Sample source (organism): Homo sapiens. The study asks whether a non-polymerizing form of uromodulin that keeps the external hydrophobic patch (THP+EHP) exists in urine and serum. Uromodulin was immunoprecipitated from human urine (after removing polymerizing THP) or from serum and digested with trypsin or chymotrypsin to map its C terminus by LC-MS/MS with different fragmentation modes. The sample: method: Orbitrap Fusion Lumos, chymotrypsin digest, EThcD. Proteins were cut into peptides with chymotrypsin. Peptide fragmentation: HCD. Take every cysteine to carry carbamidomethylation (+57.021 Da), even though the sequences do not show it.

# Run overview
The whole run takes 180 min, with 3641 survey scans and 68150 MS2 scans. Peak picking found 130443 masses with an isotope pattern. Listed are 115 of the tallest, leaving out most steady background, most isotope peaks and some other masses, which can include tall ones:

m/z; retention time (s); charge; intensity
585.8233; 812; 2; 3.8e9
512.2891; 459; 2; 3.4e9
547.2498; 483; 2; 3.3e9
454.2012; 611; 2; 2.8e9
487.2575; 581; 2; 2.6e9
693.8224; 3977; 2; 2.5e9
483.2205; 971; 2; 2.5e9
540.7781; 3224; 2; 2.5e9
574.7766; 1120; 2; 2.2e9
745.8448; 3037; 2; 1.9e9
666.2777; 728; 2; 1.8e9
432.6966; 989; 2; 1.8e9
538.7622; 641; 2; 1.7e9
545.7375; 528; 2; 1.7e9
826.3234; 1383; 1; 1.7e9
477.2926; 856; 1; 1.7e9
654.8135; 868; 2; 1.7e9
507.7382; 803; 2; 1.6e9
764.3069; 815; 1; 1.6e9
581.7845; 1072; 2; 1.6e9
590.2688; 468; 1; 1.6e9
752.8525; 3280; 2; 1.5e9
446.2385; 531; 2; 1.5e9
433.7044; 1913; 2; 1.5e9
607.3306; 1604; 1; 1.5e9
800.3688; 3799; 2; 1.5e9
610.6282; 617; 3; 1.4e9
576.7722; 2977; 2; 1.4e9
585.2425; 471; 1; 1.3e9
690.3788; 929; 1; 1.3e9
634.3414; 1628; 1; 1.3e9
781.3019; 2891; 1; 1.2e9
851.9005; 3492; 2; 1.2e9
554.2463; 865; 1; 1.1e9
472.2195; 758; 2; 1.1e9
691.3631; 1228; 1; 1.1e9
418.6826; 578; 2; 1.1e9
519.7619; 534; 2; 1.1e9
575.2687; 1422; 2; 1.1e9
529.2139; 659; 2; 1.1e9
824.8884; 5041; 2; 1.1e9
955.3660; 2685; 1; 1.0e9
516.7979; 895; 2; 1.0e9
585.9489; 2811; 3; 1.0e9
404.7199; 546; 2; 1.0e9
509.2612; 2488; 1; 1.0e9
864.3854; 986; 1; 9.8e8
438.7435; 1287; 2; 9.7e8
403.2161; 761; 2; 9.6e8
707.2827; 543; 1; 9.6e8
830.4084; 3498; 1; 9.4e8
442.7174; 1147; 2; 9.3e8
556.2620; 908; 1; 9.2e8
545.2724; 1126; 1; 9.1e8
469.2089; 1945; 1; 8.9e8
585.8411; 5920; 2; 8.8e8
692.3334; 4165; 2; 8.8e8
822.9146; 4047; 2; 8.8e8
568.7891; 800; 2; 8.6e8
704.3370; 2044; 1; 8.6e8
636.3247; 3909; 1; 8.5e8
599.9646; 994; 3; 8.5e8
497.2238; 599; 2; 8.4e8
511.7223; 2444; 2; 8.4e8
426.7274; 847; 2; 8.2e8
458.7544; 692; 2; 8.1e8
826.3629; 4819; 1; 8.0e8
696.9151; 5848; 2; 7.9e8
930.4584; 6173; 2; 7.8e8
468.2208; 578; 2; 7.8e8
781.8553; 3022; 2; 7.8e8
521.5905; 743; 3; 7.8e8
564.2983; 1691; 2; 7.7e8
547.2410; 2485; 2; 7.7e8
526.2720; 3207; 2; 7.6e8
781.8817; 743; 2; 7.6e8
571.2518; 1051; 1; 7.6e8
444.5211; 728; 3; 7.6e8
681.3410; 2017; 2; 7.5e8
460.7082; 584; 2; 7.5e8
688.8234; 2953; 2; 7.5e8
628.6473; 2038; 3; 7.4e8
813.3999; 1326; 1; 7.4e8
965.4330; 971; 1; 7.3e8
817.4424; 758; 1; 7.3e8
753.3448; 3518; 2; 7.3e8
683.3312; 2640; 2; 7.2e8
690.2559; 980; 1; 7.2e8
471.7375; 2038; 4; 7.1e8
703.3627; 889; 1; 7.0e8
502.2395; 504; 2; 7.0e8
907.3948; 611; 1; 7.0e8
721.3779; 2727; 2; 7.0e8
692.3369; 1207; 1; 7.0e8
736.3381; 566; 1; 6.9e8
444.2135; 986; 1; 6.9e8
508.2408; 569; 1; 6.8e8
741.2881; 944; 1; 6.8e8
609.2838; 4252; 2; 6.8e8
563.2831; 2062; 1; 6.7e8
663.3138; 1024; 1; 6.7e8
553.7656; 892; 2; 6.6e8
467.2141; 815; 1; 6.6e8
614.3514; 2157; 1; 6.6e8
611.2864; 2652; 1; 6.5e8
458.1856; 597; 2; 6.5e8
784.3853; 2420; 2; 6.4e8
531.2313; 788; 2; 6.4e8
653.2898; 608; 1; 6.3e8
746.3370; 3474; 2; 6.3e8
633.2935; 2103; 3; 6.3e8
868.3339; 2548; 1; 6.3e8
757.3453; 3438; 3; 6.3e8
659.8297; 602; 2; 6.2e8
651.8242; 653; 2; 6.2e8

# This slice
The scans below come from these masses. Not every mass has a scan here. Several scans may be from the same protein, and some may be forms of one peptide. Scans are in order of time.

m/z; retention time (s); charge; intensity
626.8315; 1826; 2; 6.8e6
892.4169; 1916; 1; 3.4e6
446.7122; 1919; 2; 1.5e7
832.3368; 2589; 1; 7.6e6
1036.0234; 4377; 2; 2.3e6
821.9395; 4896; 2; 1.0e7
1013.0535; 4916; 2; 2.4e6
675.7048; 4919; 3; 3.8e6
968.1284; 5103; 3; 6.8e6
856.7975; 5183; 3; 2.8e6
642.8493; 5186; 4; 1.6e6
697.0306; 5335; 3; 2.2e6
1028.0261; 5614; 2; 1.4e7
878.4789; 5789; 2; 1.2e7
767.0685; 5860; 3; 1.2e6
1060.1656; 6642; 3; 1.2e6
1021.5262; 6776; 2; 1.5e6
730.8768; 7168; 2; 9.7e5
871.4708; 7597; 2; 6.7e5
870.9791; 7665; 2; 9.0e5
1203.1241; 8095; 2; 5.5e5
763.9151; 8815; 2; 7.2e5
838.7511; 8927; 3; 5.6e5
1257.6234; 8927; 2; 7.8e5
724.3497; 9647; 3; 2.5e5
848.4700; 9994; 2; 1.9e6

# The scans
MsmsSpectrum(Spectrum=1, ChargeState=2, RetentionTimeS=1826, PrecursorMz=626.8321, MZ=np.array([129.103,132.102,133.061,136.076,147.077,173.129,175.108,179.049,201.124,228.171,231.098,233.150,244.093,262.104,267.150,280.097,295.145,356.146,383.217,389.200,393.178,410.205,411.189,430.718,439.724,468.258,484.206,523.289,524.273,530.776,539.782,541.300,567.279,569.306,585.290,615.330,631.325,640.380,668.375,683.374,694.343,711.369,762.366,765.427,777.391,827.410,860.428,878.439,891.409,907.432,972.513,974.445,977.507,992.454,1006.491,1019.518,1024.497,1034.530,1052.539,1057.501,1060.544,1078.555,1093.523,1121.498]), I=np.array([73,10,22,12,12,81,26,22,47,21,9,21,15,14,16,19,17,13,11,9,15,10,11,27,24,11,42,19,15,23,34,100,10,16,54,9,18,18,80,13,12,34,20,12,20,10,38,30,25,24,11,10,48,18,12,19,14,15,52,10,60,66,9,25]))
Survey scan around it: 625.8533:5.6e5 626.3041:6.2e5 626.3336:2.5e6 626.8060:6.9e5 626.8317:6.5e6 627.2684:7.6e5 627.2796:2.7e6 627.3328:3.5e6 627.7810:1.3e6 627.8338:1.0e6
Suggested sequence: TVPRDVPPDTVG (90%)
Assignments:
175.108: y_2
585.290: y_6
1052.539: y_10
201.124: b_2
569.306: b_5
668.375: b_6
765.427: b_7
383.217: b_7++
977.507: b_9
1078.555: b_10
539.782: b_10++
567.279: y_6-H2O
1034.530: y_10-H2O
1060.544: b_10-H2O
530.776: b_10-H2O++
173.129: a_2
640.380: a_6
411.189: internal PPDT
468.258: internal VPRD

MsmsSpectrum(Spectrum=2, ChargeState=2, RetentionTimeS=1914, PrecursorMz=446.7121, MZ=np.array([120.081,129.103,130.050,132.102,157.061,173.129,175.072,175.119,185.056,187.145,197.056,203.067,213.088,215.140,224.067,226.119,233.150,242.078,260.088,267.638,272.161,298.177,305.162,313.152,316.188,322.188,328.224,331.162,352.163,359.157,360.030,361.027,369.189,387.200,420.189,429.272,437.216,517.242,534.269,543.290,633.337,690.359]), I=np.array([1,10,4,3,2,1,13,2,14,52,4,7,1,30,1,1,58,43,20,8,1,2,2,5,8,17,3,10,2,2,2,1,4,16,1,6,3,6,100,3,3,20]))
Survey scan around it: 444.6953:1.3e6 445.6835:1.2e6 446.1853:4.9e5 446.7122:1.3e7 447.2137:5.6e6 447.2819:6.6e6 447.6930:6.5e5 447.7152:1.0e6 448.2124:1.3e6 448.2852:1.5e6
Suggested sequence: DSGVPDRF (99%)
Protein: Immunoglobulin kappa variable 2D-30 (IGKV2D-30, A0A075B6S6) (or a close relative)
Assignments:
322.188: y_2
437.216: y_3
534.269: y_4
267.638: y_4++
633.337: y_5
690.359: y_6
203.067: b_2
260.088: b_3
359.157: b_4
305.162: y_2-NH3
420.189: y_3-NH3
517.242: y_4-NH3
185.056: b_2-H2O
242.078: b_3-H2O
175.072: a_2
331.162: a_4
213.088: internal PD
369.189: internal PDR
120.081: immonium F

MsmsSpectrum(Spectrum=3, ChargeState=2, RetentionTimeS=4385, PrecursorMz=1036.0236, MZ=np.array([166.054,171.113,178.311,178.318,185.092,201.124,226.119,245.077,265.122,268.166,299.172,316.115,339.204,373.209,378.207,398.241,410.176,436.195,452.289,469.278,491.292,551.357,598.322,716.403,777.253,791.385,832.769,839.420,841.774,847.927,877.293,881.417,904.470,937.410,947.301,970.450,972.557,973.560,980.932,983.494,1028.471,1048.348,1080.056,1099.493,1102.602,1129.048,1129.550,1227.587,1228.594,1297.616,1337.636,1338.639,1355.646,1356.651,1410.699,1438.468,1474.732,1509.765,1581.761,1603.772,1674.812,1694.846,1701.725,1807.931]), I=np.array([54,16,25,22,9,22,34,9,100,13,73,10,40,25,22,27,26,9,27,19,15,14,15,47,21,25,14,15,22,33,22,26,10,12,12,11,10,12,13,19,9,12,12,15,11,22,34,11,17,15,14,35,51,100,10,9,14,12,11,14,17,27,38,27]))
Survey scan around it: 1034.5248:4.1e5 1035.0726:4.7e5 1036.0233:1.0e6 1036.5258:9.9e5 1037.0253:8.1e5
Suggested sequence: GLQVAEDQEEKQPQLIVM[+15.9949] (99%)
Protein: Protocadherin-1 (PCDH1, Q08174)
Assignments:
166.054: y_1
265.122: y_2
378.207: y_3
491.292: y_4
716.403: y_6
972.557: y_8
171.113: b_2
299.172: b_3
398.241: b_4
469.278: b_5
598.322: b_6
970.450: b_9
1099.493: b_10
1227.587: b_11
1355.646: b_12
201.124: y_2-CH4SO
1337.636: b_12-H2O
316.115: internal AED
339.204: internal PQL
452.289: internal PQLI
551.357: internal PQLIV

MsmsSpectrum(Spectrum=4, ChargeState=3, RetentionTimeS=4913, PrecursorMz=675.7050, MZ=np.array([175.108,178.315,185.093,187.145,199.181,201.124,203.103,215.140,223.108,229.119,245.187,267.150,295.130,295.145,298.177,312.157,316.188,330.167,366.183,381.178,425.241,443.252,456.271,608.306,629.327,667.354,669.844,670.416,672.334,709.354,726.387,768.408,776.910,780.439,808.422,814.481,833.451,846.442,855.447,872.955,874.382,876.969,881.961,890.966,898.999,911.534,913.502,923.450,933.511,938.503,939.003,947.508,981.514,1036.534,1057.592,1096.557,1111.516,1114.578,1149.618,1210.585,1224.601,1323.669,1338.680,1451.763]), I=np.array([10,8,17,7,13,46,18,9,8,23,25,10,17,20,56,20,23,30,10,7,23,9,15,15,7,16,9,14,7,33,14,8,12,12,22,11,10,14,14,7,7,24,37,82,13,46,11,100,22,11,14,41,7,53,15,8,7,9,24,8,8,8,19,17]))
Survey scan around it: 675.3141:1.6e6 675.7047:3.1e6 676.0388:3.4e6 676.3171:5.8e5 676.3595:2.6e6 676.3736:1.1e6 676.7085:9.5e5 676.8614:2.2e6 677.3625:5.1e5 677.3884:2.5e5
Suggested sequence: DLTIKVQDGGSPPRASSALL (99%)
Protein: Protocadherin-1 (PCDH1, Q08174)
Assignments:
245.187: y_2
814.481: y_8
911.534: y_9
456.271: y_9++
898.999: y_18++
229.119: b_2
330.167: b_3
443.252: b_4
670.416: b_6
913.502: b_8
1114.578: b_11
768.408: b_15++
855.447: b_17++
890.966: b_18++
947.508: b_19++
1338.680: y_14-NH3
669.844: y_14-NH3++
312.157: b_3-H2O
425.241: b_4-H2O
1096.557: b_11-H2O
846.442: b_17-H2O++
881.961: b_18-H2O++
938.503: b_19-H2O++
939.003: b_19-NH3++
201.124: a_2
185.093: internal SP
187.145: internal LT-CO
215.140: internal LT

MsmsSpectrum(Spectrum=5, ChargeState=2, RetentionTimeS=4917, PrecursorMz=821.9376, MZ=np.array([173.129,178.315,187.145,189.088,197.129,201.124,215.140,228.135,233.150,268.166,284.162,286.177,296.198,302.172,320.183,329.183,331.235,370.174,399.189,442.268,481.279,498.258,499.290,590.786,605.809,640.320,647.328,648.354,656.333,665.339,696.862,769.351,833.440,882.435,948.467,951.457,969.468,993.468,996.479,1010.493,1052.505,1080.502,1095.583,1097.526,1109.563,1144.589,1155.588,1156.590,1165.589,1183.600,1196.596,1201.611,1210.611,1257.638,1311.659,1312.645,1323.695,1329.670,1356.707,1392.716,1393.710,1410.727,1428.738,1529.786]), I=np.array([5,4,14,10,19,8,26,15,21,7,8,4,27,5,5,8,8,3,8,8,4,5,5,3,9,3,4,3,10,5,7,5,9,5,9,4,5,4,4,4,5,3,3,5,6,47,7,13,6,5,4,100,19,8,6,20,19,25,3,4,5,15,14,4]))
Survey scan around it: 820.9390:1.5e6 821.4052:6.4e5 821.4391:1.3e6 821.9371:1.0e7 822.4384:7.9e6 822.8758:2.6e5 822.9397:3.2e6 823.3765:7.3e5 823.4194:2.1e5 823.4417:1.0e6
Suggested sequence: ITVQGPVDREDLSTL (99%)
Protein: Protocadherin-1 (PCDH1, Q08174)
Assignments:
233.150: y_2
320.183: y_3
833.440: y_7
948.467: y_8
1144.589: y_10
1201.611: y_11
1329.670: y_12
665.339: y_12++
1428.738: y_13
1529.786: y_14
215.140: b_2
442.268: b_4
499.290: b_5
1095.583: b_10
1210.611: b_11
605.809: b_11++
1323.695: b_12
1410.727: b_13
302.172: y_3-H2O
1183.600: y_11-H2O
1311.659: y_12-H2O
1312.645: y_12-NH3
656.333: y_12-H2O++
197.129: b_2-H2O
296.198: b_3-H2O
481.279: b_5-H2O
1392.716: b_13-H2O
1393.710: b_13-NH3
696.862: b_13-H2O++
187.145: a_2
173.129: internal TV-CO
189.088: internal ST
201.124: internal TV
228.135: internal VQ
329.183: internal TVQ

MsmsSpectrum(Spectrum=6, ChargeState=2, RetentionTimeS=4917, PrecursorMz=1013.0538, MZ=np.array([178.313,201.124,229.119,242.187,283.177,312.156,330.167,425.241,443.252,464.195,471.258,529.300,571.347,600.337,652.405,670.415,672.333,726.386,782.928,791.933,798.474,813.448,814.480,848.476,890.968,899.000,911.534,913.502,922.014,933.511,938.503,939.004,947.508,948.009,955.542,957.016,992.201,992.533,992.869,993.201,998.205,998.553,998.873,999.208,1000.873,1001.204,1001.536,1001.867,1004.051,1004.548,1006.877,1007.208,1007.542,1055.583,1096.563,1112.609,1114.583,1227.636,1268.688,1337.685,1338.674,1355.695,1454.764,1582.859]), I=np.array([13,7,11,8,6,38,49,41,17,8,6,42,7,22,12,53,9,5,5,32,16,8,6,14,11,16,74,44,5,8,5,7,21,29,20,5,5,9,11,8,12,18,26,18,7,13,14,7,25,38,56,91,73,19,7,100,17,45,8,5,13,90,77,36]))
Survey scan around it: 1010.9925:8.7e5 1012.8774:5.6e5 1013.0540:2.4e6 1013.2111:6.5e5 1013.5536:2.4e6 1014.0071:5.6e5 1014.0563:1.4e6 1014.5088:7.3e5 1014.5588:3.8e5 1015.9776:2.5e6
The same neutral mass as scan 4, at another charge and at about the same time. The peaks in common include scan 4's b_6, b_8, b_11, b_18++, b_19++, y_8, y_9 and y_18++.
Suggested sequence: DLTIKVQDGGSPPRASSALL (99%)
Protein: Protocadherin-1 (PCDH1, Q08174)
Assignments:
814.480: y_8
911.534: y_9
1055.583: y_11
1112.609: y_12
1227.636: y_13
1355.695: y_14
1454.764: y_15
1582.859: y_16
791.933: y_16++
848.476: y_17++
899.000: y_18++
955.542: y_19++
229.119: b_2
330.167: b_3
443.252: b_4
571.347: b_5
670.415: b_6
798.474: b_7
913.502: b_8
1114.583: b_11
890.968: b_18++
947.508: b_19++
1337.685: y_14-H2O
1338.674: y_14-NH3
782.928: y_16-H2O++
312.156: b_3-H2O
425.241: b_4-H2O
652.405: b_6-H2O
1096.563: b_11-H2O
938.503: b_19-H2O++
201.124: a_2
1004.051: prec-H2O++
1004.548: prec-NH3++
242.187: internal IK
471.258: internal KVQD
939.004: b_19-H2O++ iso1
948.009: b_19++ iso1

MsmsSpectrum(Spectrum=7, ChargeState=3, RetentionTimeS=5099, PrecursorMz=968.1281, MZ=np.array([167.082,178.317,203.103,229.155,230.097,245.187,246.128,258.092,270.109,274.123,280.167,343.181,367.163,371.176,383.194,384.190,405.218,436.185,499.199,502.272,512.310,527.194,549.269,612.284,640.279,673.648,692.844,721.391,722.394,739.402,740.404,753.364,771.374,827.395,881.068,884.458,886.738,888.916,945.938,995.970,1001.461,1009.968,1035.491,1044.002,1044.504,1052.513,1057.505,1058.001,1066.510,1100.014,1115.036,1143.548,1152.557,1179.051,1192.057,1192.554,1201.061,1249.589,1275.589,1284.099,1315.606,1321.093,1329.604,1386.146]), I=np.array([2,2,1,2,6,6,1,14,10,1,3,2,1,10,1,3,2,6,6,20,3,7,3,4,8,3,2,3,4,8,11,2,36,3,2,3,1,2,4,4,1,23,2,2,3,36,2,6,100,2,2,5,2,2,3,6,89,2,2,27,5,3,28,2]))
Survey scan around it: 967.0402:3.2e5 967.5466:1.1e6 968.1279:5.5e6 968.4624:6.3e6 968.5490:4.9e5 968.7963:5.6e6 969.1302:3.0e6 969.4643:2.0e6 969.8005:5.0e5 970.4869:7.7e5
Suggested sequence: TTETSIDREGLRECQNQLPGDPCIL (99%)
Protein: Protocadherin-1 (PCDH1, Q08174)
Assignments:
245.187: y_2
405.218: y_3
502.272: y_4
771.374: y_7
884.458: y_8
203.103: b_2
888.916: b_15++
945.938: b_16++
1009.968: b_17++
1066.510: b_18++
1115.036: b_19++
1143.548: b_20++
1201.061: b_21++
1249.589: b_22++
1329.604: b_23++
1386.146: b_24++
753.364: y_7-H2O
1001.461: b_17-NH3++
1057.505: b_18-H2O++
1058.001: b_18-NH3++
1192.554: b_21-NH3++
1321.093: b_23-NH3++
230.097: internal PC-CO
246.128: internal CI-CO
258.092: internal PC
270.109: internal PGD
274.123: internal CI
367.163: internal PGDP
371.176: internal PCI
383.194: internal LPGD
527.194: internal PGDPC
640.279: internal PGDPCI

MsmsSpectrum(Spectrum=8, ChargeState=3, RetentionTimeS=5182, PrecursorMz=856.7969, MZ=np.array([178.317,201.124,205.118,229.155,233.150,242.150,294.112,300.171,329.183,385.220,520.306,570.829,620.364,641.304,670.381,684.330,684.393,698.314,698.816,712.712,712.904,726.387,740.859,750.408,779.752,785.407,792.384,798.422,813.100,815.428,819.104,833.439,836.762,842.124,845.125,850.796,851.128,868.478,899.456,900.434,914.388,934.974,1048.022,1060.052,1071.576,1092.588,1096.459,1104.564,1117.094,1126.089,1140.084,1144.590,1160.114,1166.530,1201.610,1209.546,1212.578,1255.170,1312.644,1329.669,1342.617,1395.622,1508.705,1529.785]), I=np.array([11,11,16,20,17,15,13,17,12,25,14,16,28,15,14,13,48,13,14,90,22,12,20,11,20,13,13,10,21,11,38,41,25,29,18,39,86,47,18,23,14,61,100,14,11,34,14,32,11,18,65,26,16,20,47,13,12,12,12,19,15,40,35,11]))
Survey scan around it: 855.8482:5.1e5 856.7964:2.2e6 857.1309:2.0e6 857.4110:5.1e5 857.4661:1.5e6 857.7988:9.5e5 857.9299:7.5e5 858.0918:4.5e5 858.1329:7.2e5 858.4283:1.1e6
Against scan 5, this peptide measures about 925.51 Da heavier. Recurring here: that scan's y_2, y_7, y_10, y_11, y_12 and y_14.
Suggested sequence: RLDRNTGLITVQGPVDREDLSTL (90%)
Protein: Protocadherin-1 (PCDH1, Q08174)
Assignments:
233.150: y_2
833.439: y_7
1144.590: y_10
1201.610: y_11
1329.669: y_12
1529.785: y_14
1092.588: y_20++
385.220: b_3
520.306: b_9++
570.829: b_10++
620.364: b_11++
684.393: b_12++
712.904: b_13++
868.478: b_16++
815.428: y_7-H2O
1312.644: y_12-NH3
1060.052: b_19-NH3++
1160.114: b_21-NH3++
850.796: prec-H2O+++
851.128: prec-NH3+++
329.183: internal TVQ

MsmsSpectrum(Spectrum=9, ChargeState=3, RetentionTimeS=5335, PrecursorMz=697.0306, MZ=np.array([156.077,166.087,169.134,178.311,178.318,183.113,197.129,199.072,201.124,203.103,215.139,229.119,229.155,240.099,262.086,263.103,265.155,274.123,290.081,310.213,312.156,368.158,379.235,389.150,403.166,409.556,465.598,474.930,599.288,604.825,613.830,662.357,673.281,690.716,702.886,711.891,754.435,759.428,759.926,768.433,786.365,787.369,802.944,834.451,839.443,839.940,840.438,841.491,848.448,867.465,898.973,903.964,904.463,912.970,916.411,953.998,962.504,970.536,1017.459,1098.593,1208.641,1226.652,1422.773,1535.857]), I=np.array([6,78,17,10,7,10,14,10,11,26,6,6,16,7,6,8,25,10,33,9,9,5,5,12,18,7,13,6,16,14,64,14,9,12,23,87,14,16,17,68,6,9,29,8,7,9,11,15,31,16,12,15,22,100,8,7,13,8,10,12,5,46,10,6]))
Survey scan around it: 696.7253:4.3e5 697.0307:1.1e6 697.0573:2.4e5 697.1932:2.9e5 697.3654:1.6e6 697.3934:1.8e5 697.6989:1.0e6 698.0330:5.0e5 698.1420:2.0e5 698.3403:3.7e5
Suggested sequence: ENKRTVIEQQPVLCEVF (99%)
Protein: Glutathione hydrolase 1 proenzyme (GGT1, P19440) (or a close relative)
Assignments:
166.087: y_1
265.155: y_2
841.491: b_7
970.536: b_8
1098.593: b_9
1226.652: b_10
613.830: b_10++
662.357: b_11++
1422.773: b_12
711.891: b_12++
1535.857: b_13
768.433: b_13++
848.448: b_14++
912.970: b_15++
962.504: b_16++
1208.641: b_10-H2O
604.825: b_10-H2O++
702.886: b_12-H2O++
759.428: b_13-H2O++
759.926: b_13-NH3++
839.443: b_14-H2O++
839.940: b_14-NH3++
903.964: b_15-H2O++
904.463: b_15-NH3++
953.998: b_16-NH3++
169.134: internal PV-CO
183.113: internal TV-H2O
197.129: internal PV
201.124: internal TV
229.119: internal EV
262.086: internal CE-CO
274.123: internal LC
290.081: internal CE
310.213: internal PVL
389.150: internal CEV
403.166: internal LCE
599.288: internal PVLCE
840.438: b_14-NH3++ iso1

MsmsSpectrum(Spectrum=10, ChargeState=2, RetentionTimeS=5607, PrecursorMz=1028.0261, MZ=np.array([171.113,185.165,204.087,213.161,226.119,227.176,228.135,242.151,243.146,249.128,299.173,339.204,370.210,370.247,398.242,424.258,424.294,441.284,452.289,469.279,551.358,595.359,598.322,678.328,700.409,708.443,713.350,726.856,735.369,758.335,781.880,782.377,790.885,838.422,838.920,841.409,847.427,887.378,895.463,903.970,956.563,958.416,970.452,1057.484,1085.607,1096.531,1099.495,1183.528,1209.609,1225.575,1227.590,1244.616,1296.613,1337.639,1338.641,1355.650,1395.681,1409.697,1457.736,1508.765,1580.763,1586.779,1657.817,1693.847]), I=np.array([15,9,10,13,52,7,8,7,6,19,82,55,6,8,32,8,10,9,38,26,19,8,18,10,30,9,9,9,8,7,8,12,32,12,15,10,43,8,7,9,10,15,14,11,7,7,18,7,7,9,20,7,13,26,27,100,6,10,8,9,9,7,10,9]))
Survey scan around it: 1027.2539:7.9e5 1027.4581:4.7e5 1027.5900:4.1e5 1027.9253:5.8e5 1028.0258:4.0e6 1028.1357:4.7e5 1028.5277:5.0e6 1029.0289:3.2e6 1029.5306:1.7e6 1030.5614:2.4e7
Relative to scan 3, the neutral mass is about 15.99 Da lighter. Recurring here: scan 3's b_3, b_4, b_5, b_6, b_9, b_10, b_11 and b_12. Moved by the same mass: scan 3's y_2 to 249.128, y_6 to 700.409, y_8 to 956.563.
Suggested sequence: GLQVAEDQEEKQPQLIVM (99%)
Protein: Protocadherin-1 (PCDH1, Q08174)
Assignments:
249.128: y_2
700.409: y_6
956.563: y_8
1085.607: y_9
1457.736: y_12
1586.779: y_13
1657.817: y_14
171.113: b_2
299.173: b_3
398.242: b_4
469.279: b_5
598.322: b_6
713.350: b_7
841.409: b_8
970.452: b_9
1099.495: b_10
1227.590: b_11
1355.650: b_12
678.328: b_12++
726.856: b_13++
1580.763: b_14
790.885: b_14++
1693.847: b_15
847.427: b_15++
903.970: b_16++
1337.639: b_12-H2O
781.880: b_14-H2O++
782.377: b_14-NH3++
838.422: b_15-H2O++
838.920: b_15-NH3++
895.463: b_16-NH3++
370.247: a_4
441.284: a_5
185.165: internal IV-CO
213.161: internal IV
226.119: internal QP
227.176: internal LI
228.135: internal QV
242.151: internal LQ
339.204: internal PQL
452.289: internal PQLI
551.358: internal PQLIV
1338.641: b_12-H2O iso1

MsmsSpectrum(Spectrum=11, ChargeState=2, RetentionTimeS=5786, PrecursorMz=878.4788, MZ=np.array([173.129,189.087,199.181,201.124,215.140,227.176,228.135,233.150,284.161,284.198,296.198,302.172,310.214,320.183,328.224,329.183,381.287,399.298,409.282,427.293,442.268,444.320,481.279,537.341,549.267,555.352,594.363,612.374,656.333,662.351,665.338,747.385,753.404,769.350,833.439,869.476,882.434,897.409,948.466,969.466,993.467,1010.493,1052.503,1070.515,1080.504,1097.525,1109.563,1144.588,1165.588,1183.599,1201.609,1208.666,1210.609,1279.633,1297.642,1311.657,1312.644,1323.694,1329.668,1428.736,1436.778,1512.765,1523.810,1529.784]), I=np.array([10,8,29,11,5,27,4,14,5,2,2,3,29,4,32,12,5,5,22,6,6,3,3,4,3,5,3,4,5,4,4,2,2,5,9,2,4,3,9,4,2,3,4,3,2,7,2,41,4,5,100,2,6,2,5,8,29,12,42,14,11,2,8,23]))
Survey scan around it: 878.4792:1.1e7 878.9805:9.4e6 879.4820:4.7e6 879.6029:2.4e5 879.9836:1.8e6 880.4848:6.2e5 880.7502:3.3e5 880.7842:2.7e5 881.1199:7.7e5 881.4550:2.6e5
Against scan 5, the neutral mass is about 113.08 Da heavier. Shared peaks include that scan's y_7, y_8, y_10, y_11, y_12, y_12++, y_13 and y_14. Shifted by that mass: that scan's b_2 to 328.224 (b_3 here), b_4 to 555.352 (b_5 here), b_5 to 612.374 (b_6 here), b_10 to 1208.666 (b_11 here), b_11 to 1323.694 (b_12 here).
Suggested sequence: LITVQGPVDREDLSTL (99%)
Protein: Protocadherin-1 (PCDH1, Q08174)
Assignments:
233.150: y_2
320.183: y_3
833.439: y_7
948.466: y_8
1144.588: y_10
1201.609: y_11
1329.668: y_12
665.338: y_12++
1428.736: y_13
1529.784: y_14
227.176: b_2
328.224: b_3
427.293: b_4
555.352: b_5
612.374: b_6
1208.666: b_11
1323.694: b_12
662.351: b_12++
1436.778: b_13
1523.810: b_14
215.140: y_2-H2O
302.172: y_3-H2O
1183.599: y_11-H2O
1311.657: y_12-H2O
1312.644: y_12-NH3
656.333: y_12-H2O++
1512.765: y_14-NH3
310.214: b_3-H2O
409.282: b_4-H2O
537.341: b_5-H2O
594.363: b_6-H2O
753.404: b_14-H2O++
199.181: a_2
399.298: a_4
869.476: prec-H2O++
173.129: internal TV-CO
189.087: internal ST
201.124: internal TV
228.135: internal VQ
329.183: internal TVQ
442.268: internal ITVQ

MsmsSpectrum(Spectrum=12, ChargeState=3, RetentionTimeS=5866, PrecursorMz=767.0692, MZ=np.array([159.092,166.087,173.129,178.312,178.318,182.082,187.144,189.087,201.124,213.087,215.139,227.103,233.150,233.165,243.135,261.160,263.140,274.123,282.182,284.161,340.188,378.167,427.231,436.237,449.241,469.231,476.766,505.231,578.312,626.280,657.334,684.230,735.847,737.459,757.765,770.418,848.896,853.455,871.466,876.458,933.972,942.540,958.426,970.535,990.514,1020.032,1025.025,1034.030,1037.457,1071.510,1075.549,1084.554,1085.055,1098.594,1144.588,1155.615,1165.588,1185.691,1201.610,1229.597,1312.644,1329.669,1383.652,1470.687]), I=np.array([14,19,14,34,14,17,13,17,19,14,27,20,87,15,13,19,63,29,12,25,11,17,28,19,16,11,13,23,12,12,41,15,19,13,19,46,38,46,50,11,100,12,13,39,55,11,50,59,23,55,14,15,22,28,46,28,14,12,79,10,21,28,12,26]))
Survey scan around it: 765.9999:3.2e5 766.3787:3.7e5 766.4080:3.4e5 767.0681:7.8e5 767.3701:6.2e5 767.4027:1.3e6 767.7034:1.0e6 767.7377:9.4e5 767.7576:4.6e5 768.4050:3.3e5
Relative to scan 8, the neutral mass is about 269.18 Da lighter. Recurring here: that scan's y_2, y_10, y_11 and y_12. Shifted by that mass, divided by the ion's charge: scan 8's b_10++ to 436.237 (b_8++ here), b_13++ to 578.312 (b_11++ here).
Suggested sequence: DRNTGLITVQGPVDREDLSTL (99%)
Protein: Protocadherin-1 (PCDH1, Q08174)
Assignments:
233.150: y_2
1144.588: y_10
1201.610: y_11
1329.669: y_12
657.334: b_6
770.418: b_7
871.466: b_8
436.237: b_8++
970.535: b_9
1098.594: b_10
1155.615: b_11
578.312: b_11++
876.458: b_16++
933.972: b_17++
990.514: b_18++
1034.030: b_19++
1084.554: b_20++
215.139: y_2-H2O
1312.644: y_12-NH3
853.455: b_8-H2O
427.231: b_8-H2O++
476.766: b_9-H2O++
1025.025: b_19-H2O++
1075.549: b_20-H2O++
942.540: a_9
173.129: internal TV-CO
189.087: internal ST
201.124: internal TV
1085.055: b_20++ iso1

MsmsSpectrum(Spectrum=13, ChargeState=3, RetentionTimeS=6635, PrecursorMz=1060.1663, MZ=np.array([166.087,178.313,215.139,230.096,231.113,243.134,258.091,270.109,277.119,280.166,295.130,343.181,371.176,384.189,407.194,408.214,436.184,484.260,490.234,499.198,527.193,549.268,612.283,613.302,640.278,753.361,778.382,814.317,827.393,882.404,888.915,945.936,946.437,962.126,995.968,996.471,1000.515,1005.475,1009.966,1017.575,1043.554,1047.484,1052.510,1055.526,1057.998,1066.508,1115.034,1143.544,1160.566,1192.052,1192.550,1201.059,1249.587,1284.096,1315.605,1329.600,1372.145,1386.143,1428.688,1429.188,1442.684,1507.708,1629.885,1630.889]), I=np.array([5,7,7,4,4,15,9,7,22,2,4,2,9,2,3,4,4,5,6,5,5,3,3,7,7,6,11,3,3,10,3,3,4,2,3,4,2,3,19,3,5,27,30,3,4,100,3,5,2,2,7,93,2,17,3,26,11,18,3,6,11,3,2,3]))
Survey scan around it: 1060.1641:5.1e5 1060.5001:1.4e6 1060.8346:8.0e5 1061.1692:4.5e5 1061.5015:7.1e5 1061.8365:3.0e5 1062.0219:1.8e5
Compared with scan 7, this peptide measures about 276.11 Da heavier. Shared peaks include that scan's b_17++, b_18++, b_19++, b_20++, b_21++, b_22++, b_23++ and b_24++. Shifted by that mass: scan 7's y_4 to 778.382 (y_6 here), y_7 to 1047.484 (y_9 here), y_8 to 1160.566 (y_10 here).
Suggested sequence: TTETSIDREGLRECQNQLPGDPCILEF (90%)
Protein: Protocadherin-1 (PCDH1, Q08174)
Assignments:
166.087: y_1
295.130: y_2
408.214: y_3
778.382: y_6
1047.484: y_9
1160.566: y_10
888.915: b_15++
945.936: b_16++
1009.966: b_17++
1066.508: b_18++
1115.034: b_19++
1143.544: b_20++
1201.059: b_21++
1249.587: b_22++
1329.600: b_23++
1386.143: b_24++
1442.684: b_25++
277.119: y_2-H2O
1057.998: b_18-NH3++
1192.052: b_21-H2O++
1192.550: b_21-NH3++
215.139: internal LE-CO
230.096: internal PC-CO
243.134: internal LE
258.091: internal PC
270.109: internal PGD
371.176: internal PCI
484.260: internal PCIL
527.193: internal PGDPC
613.302: internal PCILE
640.278: internal PGDPCI
946.437: b_16++ iso1

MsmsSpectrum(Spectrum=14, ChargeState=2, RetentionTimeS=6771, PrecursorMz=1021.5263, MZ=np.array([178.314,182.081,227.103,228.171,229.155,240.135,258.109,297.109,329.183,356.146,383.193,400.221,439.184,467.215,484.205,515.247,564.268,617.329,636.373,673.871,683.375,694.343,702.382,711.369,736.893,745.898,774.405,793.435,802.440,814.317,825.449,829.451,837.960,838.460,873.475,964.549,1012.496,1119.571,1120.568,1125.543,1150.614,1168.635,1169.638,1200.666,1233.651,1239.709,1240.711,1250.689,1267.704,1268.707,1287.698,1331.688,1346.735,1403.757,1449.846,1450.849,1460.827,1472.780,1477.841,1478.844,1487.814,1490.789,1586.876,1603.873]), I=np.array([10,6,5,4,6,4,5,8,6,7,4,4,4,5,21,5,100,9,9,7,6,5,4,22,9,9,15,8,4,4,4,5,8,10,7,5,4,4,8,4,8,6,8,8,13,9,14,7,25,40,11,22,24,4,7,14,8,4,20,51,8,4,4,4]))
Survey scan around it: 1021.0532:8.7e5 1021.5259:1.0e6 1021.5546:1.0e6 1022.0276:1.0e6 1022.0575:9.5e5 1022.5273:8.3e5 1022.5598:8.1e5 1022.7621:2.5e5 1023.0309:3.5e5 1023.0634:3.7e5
Suggested sequence: KVPEEQPPNTLIGSLAADY (99%)
Protein: Protocadherin-1 (PCDH1, Q08174)
Assignments:
182.081: y_1
297.109: y_2
439.184: y_4
1331.688: y_13
228.171: b_2
711.369: b_6
1120.568: b_10
1233.651: b_11
617.329: b_11++
1346.735: b_12
673.871: b_12++
1403.757: b_13
702.382: b_13++
1490.789: b_14
745.898: b_14++
1603.873: b_15
802.440: b_15++
837.960: b_16++
873.475: b_17++
1119.571: y_11-H2O
694.343: b_6-NH3
1472.780: b_14-H2O
736.893: b_14-H2O++
793.435: b_15-H2O++
829.451: b_16-NH3++
683.375: a_6
258.109: internal AAD
329.183: internal NTL
356.146: internal PEE
484.205: internal PEEQ
636.373: internal PPNTLI
838.460: b_16++ iso1
Another precursor seems to contribute: QLEEISRAQLVPLPPSTY (2+), giving y_4 467.215, y_5 564.268, y_7 774.405, b_10 1168.635, b_11 1267.704, b_13 1477.841

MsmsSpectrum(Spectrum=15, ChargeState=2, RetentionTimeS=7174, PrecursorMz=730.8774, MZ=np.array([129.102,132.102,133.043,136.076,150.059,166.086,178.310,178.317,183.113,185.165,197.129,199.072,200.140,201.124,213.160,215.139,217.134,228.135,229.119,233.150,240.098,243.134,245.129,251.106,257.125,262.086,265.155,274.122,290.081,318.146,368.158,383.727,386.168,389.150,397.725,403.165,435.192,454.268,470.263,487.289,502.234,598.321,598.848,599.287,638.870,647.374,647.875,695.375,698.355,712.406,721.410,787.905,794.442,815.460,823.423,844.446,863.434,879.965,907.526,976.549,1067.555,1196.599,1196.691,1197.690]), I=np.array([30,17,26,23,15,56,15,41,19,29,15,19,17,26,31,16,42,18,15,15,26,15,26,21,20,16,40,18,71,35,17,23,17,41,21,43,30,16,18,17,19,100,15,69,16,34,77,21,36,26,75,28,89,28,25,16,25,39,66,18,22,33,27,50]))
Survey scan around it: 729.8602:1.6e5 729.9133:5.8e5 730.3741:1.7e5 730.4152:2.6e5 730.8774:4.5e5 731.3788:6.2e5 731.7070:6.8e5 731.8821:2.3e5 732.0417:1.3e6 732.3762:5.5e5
Compared with scan 9, this peptide measures about 628.33 Da lighter. The peaks in common include that scan's y_1 and y_2. Shifted by that mass: that scan's b_7 to 213.160 (b_2 here), b_9 to 470.263 (b_4 here), b_10 to 598.321 (b_5 here), b_12 to 794.442 (b_7 here), b_13 to 907.526 (b_8 here).
Suggested sequence: VIEQQPVLCEVF (99%)
Protein: Glutathione hydrolase 1 proenzyme (GGT1, P19440) (or a close relative)
Assignments:
166.086: y_1
265.155: y_2
863.434: y_7
213.160: b_2
470.263: b_4
598.321: b_5
695.375: b_6
794.442: b_7
907.526: b_8
1067.555: b_9
1196.599: b_10
185.165: a_2
368.158: internal EQQ-H2O
386.168: internal EQQ
389.150: internal CEV
403.165: internal LCE
502.234: internal VLCE
599.287: internal PVLCE
698.355: internal PVLCEV
133.043: immonium C(cam)

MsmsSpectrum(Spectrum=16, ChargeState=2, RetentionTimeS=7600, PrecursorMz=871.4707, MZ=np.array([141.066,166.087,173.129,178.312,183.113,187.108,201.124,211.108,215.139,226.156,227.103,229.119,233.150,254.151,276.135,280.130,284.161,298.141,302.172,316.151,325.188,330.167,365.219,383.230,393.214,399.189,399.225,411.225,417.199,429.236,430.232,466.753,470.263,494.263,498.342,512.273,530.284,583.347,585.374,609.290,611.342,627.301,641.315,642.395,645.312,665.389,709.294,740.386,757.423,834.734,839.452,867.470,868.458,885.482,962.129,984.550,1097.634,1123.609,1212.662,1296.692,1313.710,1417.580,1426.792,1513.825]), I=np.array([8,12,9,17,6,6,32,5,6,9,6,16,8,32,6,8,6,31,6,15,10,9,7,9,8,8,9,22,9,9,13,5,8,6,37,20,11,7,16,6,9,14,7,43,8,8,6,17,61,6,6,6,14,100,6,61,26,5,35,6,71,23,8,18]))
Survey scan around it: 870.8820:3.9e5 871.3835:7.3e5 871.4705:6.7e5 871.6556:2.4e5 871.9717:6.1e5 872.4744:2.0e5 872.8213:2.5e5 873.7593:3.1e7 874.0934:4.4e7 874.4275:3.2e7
Suggested sequence: EVSITDLVQN[+0.9840]GSPRLL (99%)
Protein: Protocadherin-1 (PCDH1, Q08174)
Assignments:
498.342: y_4
585.374: y_5
642.395: y_6
757.423: y_7
885.482: y_8
984.550: y_9
1097.634: y_10
1212.662: y_11
1313.710: y_12
1426.792: y_13
1513.825: y_14
229.119: b_2
316.151: b_3
429.236: b_4
530.284: b_5
645.312: b_6
867.470: y_8-H2O
868.458: y_8-NH3
1296.692: y_12-NH3
211.108: b_2-H2O
298.141: b_3-H2O
411.225: b_4-H2O
512.273: b_5-H2O
627.301: b_6-H2O
740.386: b_7-H2O
839.452: b_8-H2O
201.124: a_2
187.108: internal VS
215.139: internal IT
284.161: internal SIT-H2O
302.172: internal SIT
330.167: internal ITD
417.199: internal SITD

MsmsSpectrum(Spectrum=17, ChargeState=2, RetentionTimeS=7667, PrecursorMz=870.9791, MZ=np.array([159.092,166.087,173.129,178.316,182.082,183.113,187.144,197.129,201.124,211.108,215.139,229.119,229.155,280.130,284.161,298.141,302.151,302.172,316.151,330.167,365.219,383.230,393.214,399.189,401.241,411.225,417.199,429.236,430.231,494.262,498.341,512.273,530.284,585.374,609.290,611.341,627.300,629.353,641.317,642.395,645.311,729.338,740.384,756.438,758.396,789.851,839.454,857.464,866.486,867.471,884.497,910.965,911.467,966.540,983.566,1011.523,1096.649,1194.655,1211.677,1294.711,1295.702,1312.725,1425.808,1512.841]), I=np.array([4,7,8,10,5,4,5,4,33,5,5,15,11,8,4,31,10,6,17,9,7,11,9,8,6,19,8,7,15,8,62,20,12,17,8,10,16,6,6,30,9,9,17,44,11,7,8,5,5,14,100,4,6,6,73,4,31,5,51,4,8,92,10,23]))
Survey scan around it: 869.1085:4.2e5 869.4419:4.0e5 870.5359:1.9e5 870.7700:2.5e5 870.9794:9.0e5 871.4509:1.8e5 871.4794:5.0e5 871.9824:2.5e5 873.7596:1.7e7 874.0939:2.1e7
Relative to scan 16, this peptide measures about 0.98 Da lighter. The peaks in common include that scan's b_2, b_3, b_4, b_5, b_6, y_4, y_5 and y_6. Moved by the same mass: scan 16's y_7 to 756.438, y_8 to 884.497, y_9 to 983.566, y_10 to 1096.649, y_11 to 1211.677.
Suggested sequence: EVSITDLVQNGSPRLL (99%)
Protein: Protocadherin-1 (PCDH1, Q08174)
Assignments:
498.341: y_4
585.374: y_5
642.395: y_6
756.438: y_7
884.497: y_8
983.566: y_9
1096.649: y_10
1211.677: y_11
1312.725: y_12
1425.808: y_13
1512.841: y_14
229.119: b_2
316.151: b_3
429.236: b_4
530.284: b_5
645.311: b_6
758.396: b_7
857.464: b_8
866.486: y_8-H2O
867.471: y_8-NH3
966.540: y_9-NH3
1194.655: y_11-NH3
1294.711: y_12-H2O
1295.702: y_12-NH3
211.108: b_2-H2O
298.141: b_3-H2O
411.225: b_4-H2O
512.273: b_5-H2O
627.300: b_6-H2O
740.384: b_7-H2O
839.454: b_8-H2O
201.124: a_2
401.241: a_4
187.144: internal IT-CO
197.129: internal IT-H2O
215.139: internal IT
284.161: internal SIT-H2O
302.172: internal SIT
330.167: internal ITD
417.199: internal SITD

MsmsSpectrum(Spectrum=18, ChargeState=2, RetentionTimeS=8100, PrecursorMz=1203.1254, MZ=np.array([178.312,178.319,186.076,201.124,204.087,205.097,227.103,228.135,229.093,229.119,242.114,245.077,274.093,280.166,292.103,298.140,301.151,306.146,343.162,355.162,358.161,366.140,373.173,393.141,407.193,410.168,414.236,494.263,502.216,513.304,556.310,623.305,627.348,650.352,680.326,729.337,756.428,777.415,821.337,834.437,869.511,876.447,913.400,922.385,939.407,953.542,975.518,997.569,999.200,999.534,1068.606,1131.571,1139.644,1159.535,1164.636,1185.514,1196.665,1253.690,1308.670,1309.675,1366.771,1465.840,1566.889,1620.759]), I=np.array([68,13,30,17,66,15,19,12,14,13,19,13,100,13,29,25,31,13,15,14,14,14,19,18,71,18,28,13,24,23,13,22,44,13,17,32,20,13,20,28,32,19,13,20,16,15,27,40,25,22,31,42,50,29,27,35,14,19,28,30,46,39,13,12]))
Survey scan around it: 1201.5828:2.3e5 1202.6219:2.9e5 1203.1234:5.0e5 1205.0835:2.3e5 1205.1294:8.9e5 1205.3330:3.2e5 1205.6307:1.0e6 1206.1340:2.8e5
Suggested sequence: TAQIVKDIQAAGGIVTAEDLNNY selected as M+1 (99%)
Protein: Glutathione hydrolase 1 proenzyme (GGT1, P19440)
Assignments:
410.168: y_3
939.407: y_8
301.151: b_3
414.236: b_4
513.304: b_5
756.428: b_7
869.511: b_8
997.569: b_9
1068.606: b_10
1139.644: b_11
1196.665: b_12
1253.690: b_13
627.348: b_13++
1366.771: b_14
1465.840: b_15
1566.889: b_16
393.141: y_3-NH3
821.337: y_7-NH3
922.385: y_8-NH3
228.135: internal GGI
343.162: internal DLN
358.161: internal EDL

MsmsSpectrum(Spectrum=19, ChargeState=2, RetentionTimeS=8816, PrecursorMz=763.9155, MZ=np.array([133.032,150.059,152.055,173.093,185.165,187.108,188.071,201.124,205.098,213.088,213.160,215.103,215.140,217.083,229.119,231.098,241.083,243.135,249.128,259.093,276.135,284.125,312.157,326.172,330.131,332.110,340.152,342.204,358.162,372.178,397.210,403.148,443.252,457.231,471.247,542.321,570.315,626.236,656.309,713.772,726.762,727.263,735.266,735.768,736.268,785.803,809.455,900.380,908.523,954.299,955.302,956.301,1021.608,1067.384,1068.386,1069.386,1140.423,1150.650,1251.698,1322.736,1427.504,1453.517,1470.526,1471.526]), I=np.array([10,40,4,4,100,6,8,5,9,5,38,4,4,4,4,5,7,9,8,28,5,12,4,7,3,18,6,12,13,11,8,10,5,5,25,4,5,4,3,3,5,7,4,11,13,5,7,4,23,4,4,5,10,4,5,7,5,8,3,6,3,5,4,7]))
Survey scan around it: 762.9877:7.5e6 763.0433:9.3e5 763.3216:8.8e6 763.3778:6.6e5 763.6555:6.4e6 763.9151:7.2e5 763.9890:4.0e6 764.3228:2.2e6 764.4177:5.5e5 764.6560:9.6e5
Suggested sequence: DLLRPDVVLETAW (90%)
Protein: Clathrin heavy chain 1 (CLTC, Q00610)
Assignments:
205.098: y_1
276.135: y_2
229.119: b_2
342.204: b_3
809.455: b_7
908.523: b_8
1021.608: b_9
1150.650: b_10
1251.698: b_11
1322.736: b_12
201.124: a_2

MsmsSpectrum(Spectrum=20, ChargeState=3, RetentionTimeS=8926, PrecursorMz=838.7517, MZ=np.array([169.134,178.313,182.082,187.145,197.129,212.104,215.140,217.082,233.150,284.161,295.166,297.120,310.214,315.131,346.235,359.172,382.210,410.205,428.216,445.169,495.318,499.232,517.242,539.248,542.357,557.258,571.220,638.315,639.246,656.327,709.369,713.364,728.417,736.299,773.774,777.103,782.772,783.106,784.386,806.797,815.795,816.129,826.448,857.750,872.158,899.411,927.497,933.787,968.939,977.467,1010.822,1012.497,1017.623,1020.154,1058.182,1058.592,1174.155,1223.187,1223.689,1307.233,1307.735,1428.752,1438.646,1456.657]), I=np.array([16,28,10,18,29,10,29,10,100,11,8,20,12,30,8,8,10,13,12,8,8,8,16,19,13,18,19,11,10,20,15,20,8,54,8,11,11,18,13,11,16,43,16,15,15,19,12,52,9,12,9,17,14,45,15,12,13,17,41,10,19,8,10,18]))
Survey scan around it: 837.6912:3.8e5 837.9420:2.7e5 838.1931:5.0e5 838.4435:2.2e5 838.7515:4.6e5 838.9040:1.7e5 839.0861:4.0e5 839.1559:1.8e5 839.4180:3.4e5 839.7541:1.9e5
Suggested sequence: EGQIEVQDINDNTPNFASPVITL (99%)
Protein: Protocadherin-1 (PCDH1, Q08174)
Assignments:
233.150: y_2
346.235: y_3
542.357: y_5
1058.592: y_10
315.131: b_3
428.216: b_4
557.258: b_5
656.327: b_6
784.386: b_7
899.411: b_8
1012.497: b_9
1456.657: b_13
215.140: y_2-H2O
297.120: b_3-H2O
410.205: b_4-H2O
539.248: b_5-H2O
638.315: b_6-H2O
1438.646: b_13-H2O
284.161: internal SPV
310.214: internal PVI
359.172: internal PNF
445.169: internal NDNT
517.242: internal PNFAS

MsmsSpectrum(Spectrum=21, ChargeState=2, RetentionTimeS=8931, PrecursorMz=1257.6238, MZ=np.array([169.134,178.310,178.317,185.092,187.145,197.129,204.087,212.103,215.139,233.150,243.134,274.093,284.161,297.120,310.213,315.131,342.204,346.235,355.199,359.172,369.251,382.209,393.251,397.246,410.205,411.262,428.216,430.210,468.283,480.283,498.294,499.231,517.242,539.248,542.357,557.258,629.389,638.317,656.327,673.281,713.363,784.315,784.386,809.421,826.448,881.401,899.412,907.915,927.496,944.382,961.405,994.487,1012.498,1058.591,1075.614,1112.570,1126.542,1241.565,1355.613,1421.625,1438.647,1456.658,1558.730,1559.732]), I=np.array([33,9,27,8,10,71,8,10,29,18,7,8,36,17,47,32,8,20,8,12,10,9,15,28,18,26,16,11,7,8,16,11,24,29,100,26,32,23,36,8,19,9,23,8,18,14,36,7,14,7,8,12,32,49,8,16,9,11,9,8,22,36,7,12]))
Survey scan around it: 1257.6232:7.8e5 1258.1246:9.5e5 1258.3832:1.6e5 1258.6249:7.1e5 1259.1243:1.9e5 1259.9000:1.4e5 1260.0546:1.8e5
The same neutral mass as scan 20, in a different charge state and at about the same time. Recurring here: that scan's b_7, b_8, b_9, b_13, y_2, y_3, y_5 and y_10.
Suggested sequence: EGQIEVQDINDNTPNFASPVITL (99%)
Protein: Protocadherin-1 (PCDH1, Q08174)
Assignments:
233.150: y_2
346.235: y_3
542.357: y_5
629.389: y_6
1058.591: y_10
315.131: b_3
428.216: b_4
557.258: b_5
656.327: b_6
784.386: b_7
899.412: b_8
1012.498: b_9
1126.542: b_10
1241.565: b_11
1355.613: b_12
1456.658: b_13
215.139: y_2-H2O
297.120: b_3-H2O
410.205: b_4-H2O
539.248: b_5-H2O
638.317: b_6-H2O
881.401: b_8-H2O
994.487: b_9-H2O
1438.647: b_13-H2O
169.134: internal PV-CO
185.092: internal SP
197.129: internal PV
212.103: internal PN
243.134: internal IE
284.161: internal SPV
310.213: internal PVI
342.204: internal IEV
355.199: internal ASPV
359.172: internal PNF
397.246: internal SPVI
411.262: internal PVIT
430.210: internal PNFA
517.242: internal PNFAS

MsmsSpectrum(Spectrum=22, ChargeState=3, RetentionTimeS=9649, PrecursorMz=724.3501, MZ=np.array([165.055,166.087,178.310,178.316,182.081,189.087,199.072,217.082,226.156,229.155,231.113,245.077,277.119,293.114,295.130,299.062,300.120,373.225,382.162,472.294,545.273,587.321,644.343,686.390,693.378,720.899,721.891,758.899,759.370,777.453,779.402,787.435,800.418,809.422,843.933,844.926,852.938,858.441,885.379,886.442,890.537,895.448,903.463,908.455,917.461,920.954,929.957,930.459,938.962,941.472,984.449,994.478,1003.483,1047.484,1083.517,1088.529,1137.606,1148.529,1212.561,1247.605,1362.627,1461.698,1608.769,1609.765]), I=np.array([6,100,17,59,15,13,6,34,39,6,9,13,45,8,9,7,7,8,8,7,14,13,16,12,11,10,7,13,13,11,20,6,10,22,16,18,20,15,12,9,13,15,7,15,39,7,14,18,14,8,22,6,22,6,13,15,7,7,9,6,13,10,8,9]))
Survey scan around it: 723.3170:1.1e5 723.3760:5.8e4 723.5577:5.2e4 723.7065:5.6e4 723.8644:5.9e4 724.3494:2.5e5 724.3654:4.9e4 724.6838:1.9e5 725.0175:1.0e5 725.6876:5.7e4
Suggested sequence: GDPKFVDVTEVVRN[+0.9840]MTSEF (99%)
Protein: Glutathione hydrolase 1 proenzyme (GGT1, P19440) (or a close relative)
Assignments:
166.087: y_1
295.130: y_2
382.162: y_3
885.379: y_7
984.449: y_8
1083.517: y_9
1212.561: y_10
545.273: b_5
644.343: b_6
759.370: b_7
858.441: b_8
1088.529: b_10
721.891: b_13++
779.402: b_14++
844.926: b_15++
895.448: b_16++
938.962: b_17++
1003.483: b_18++
277.119: y_2-H2O
1608.769: y_14-H2O
941.472: b_9-H2O
886.442: b_16-H2O++
929.957: b_17-H2O++
994.478: b_18-H2O++
189.087: internal TS
199.072: internal SE-H2O
217.082: internal SE
226.156: internal PK
373.225: internal PKF
472.294: internal PKFV
587.321: internal PKFVD
686.390: internal PKFVDV
930.459: b_17-H2O++ iso1
1609.765: y_14-H2O iso1

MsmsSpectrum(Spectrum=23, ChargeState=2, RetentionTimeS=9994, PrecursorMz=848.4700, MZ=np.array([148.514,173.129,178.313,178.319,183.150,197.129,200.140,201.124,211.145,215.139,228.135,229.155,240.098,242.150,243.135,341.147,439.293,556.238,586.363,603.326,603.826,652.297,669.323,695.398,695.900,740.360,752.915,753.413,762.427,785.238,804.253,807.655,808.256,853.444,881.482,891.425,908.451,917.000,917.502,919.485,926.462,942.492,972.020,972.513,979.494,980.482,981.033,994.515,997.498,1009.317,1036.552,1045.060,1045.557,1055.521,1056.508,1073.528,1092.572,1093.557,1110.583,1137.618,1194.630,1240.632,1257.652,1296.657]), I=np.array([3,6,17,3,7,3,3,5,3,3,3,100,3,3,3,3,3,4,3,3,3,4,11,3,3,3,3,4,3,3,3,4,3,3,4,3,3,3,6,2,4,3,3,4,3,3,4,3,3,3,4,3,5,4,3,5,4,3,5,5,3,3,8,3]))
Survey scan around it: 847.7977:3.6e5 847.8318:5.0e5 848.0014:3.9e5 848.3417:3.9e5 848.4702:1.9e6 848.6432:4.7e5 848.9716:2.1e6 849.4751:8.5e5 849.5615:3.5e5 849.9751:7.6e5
Suggested sequence: AIPENTNIGSLFPIPL (90%)
Protein: Protocadherin-1 (PCDH1, Q08174)
Assignments:
229.155: y_2
439.293: y_4
586.363: y_5
740.360: b_7
853.444: b_8
997.498: b_10
1110.583: b_11
1257.652: b_12
211.145: y_2-H2O
979.494: b_10-H2O
1092.572: b_11-H2O
1093.557: b_11-NH3
1240.632: b_12-NH3
173.129: internal SL-CO
200.140: internal NI-CO
201.124: internal SL
228.135: internal NI
341.147: internal PEN
556.238: internal PENTN
669.323: internal PENTNI

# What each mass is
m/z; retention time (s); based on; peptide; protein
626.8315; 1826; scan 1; TVPRDVPPDTVG; -
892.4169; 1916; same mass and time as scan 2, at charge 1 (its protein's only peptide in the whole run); DSGVPDRF; IGKV2D-30 (or a close relative) (rests on one peptide)
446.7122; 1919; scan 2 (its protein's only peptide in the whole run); DSGVPDRF; IGKV2D-30 (or a close relative) (rests on one peptide)
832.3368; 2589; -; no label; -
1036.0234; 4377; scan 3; GLQVAEDQEEKQPQLIVM[+15.9949]; PCDH1
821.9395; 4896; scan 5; ITVQGPVDREDLSTL; PCDH1
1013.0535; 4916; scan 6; DLTIKVQDGGSPPRASSALL; PCDH1
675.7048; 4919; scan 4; DLTIKVQDGGSPPRASSALL; PCDH1
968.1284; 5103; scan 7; TTETSIDREGLRECQNQLPGDPCIL; PCDH1
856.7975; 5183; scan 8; RLDRNTGLITVQGPVDREDLSTL; PCDH1
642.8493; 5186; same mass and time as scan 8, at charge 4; RLDRNTGLITVQGPVDREDLSTL; PCDH1
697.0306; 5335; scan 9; ENKRTVIEQQPVLCEVF; GGT1 (or a close relative)
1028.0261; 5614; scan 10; GLQVAEDQEEKQPQLIVM; PCDH1
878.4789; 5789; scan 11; LITVQGPVDREDLSTL; PCDH1
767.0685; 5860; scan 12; DRNTGLITVQGPVDREDLSTL; PCDH1
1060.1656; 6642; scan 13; TTETSIDREGLRECQNQLPGDPCILEF; PCDH1
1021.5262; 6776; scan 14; KVPEEQPPNTLIGSLAADY; PCDH1
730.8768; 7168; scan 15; VIEQQPVLCEVF; GGT1 (or a close relative)
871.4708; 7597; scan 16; EVSITDLVQN[+0.9840]GSPRLL; PCDH1
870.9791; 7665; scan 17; EVSITDLVQNGSPRLL; PCDH1
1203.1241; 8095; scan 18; TAQIVKDIQAAGGIVTAEDLNNY selected as M+1; GGT1
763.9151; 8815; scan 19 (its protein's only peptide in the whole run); DLLRPDVVLETAW; CLTC (rests on one peptide)
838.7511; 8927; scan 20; EGQIEVQDINDNTPNFASPVITL; PCDH1
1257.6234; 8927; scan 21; EGQIEVQDINDNTPNFASPVITL; PCDH1
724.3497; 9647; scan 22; GDPKFVDVTEVVRN[+0.9840]MTSEF; GGT1 (or a close relative)
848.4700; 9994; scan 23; AIPENTNIGSLFPIPL; PCDH1

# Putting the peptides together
- Scans 3, 4, 5, 6, 7, 8, 10, 11, 12, 13, 14, 16, 17, 20, 21 and 23: 12 peptides of Protocadherin-1 (PCDH1, Q08174). These scans cover residues 63-81, 110-191, 218-235, 247-266 and 331-353 of its 1060 residues.
- Scans 9, 15, 18 and 22: 4 peptides of Glutathione hydrolase 1 proenzyme (GGT1, P19440). These scans cover residues 179-195, 234-256 and 331-349 of its 569 residues. 3 of the peptides could also come from a close relative.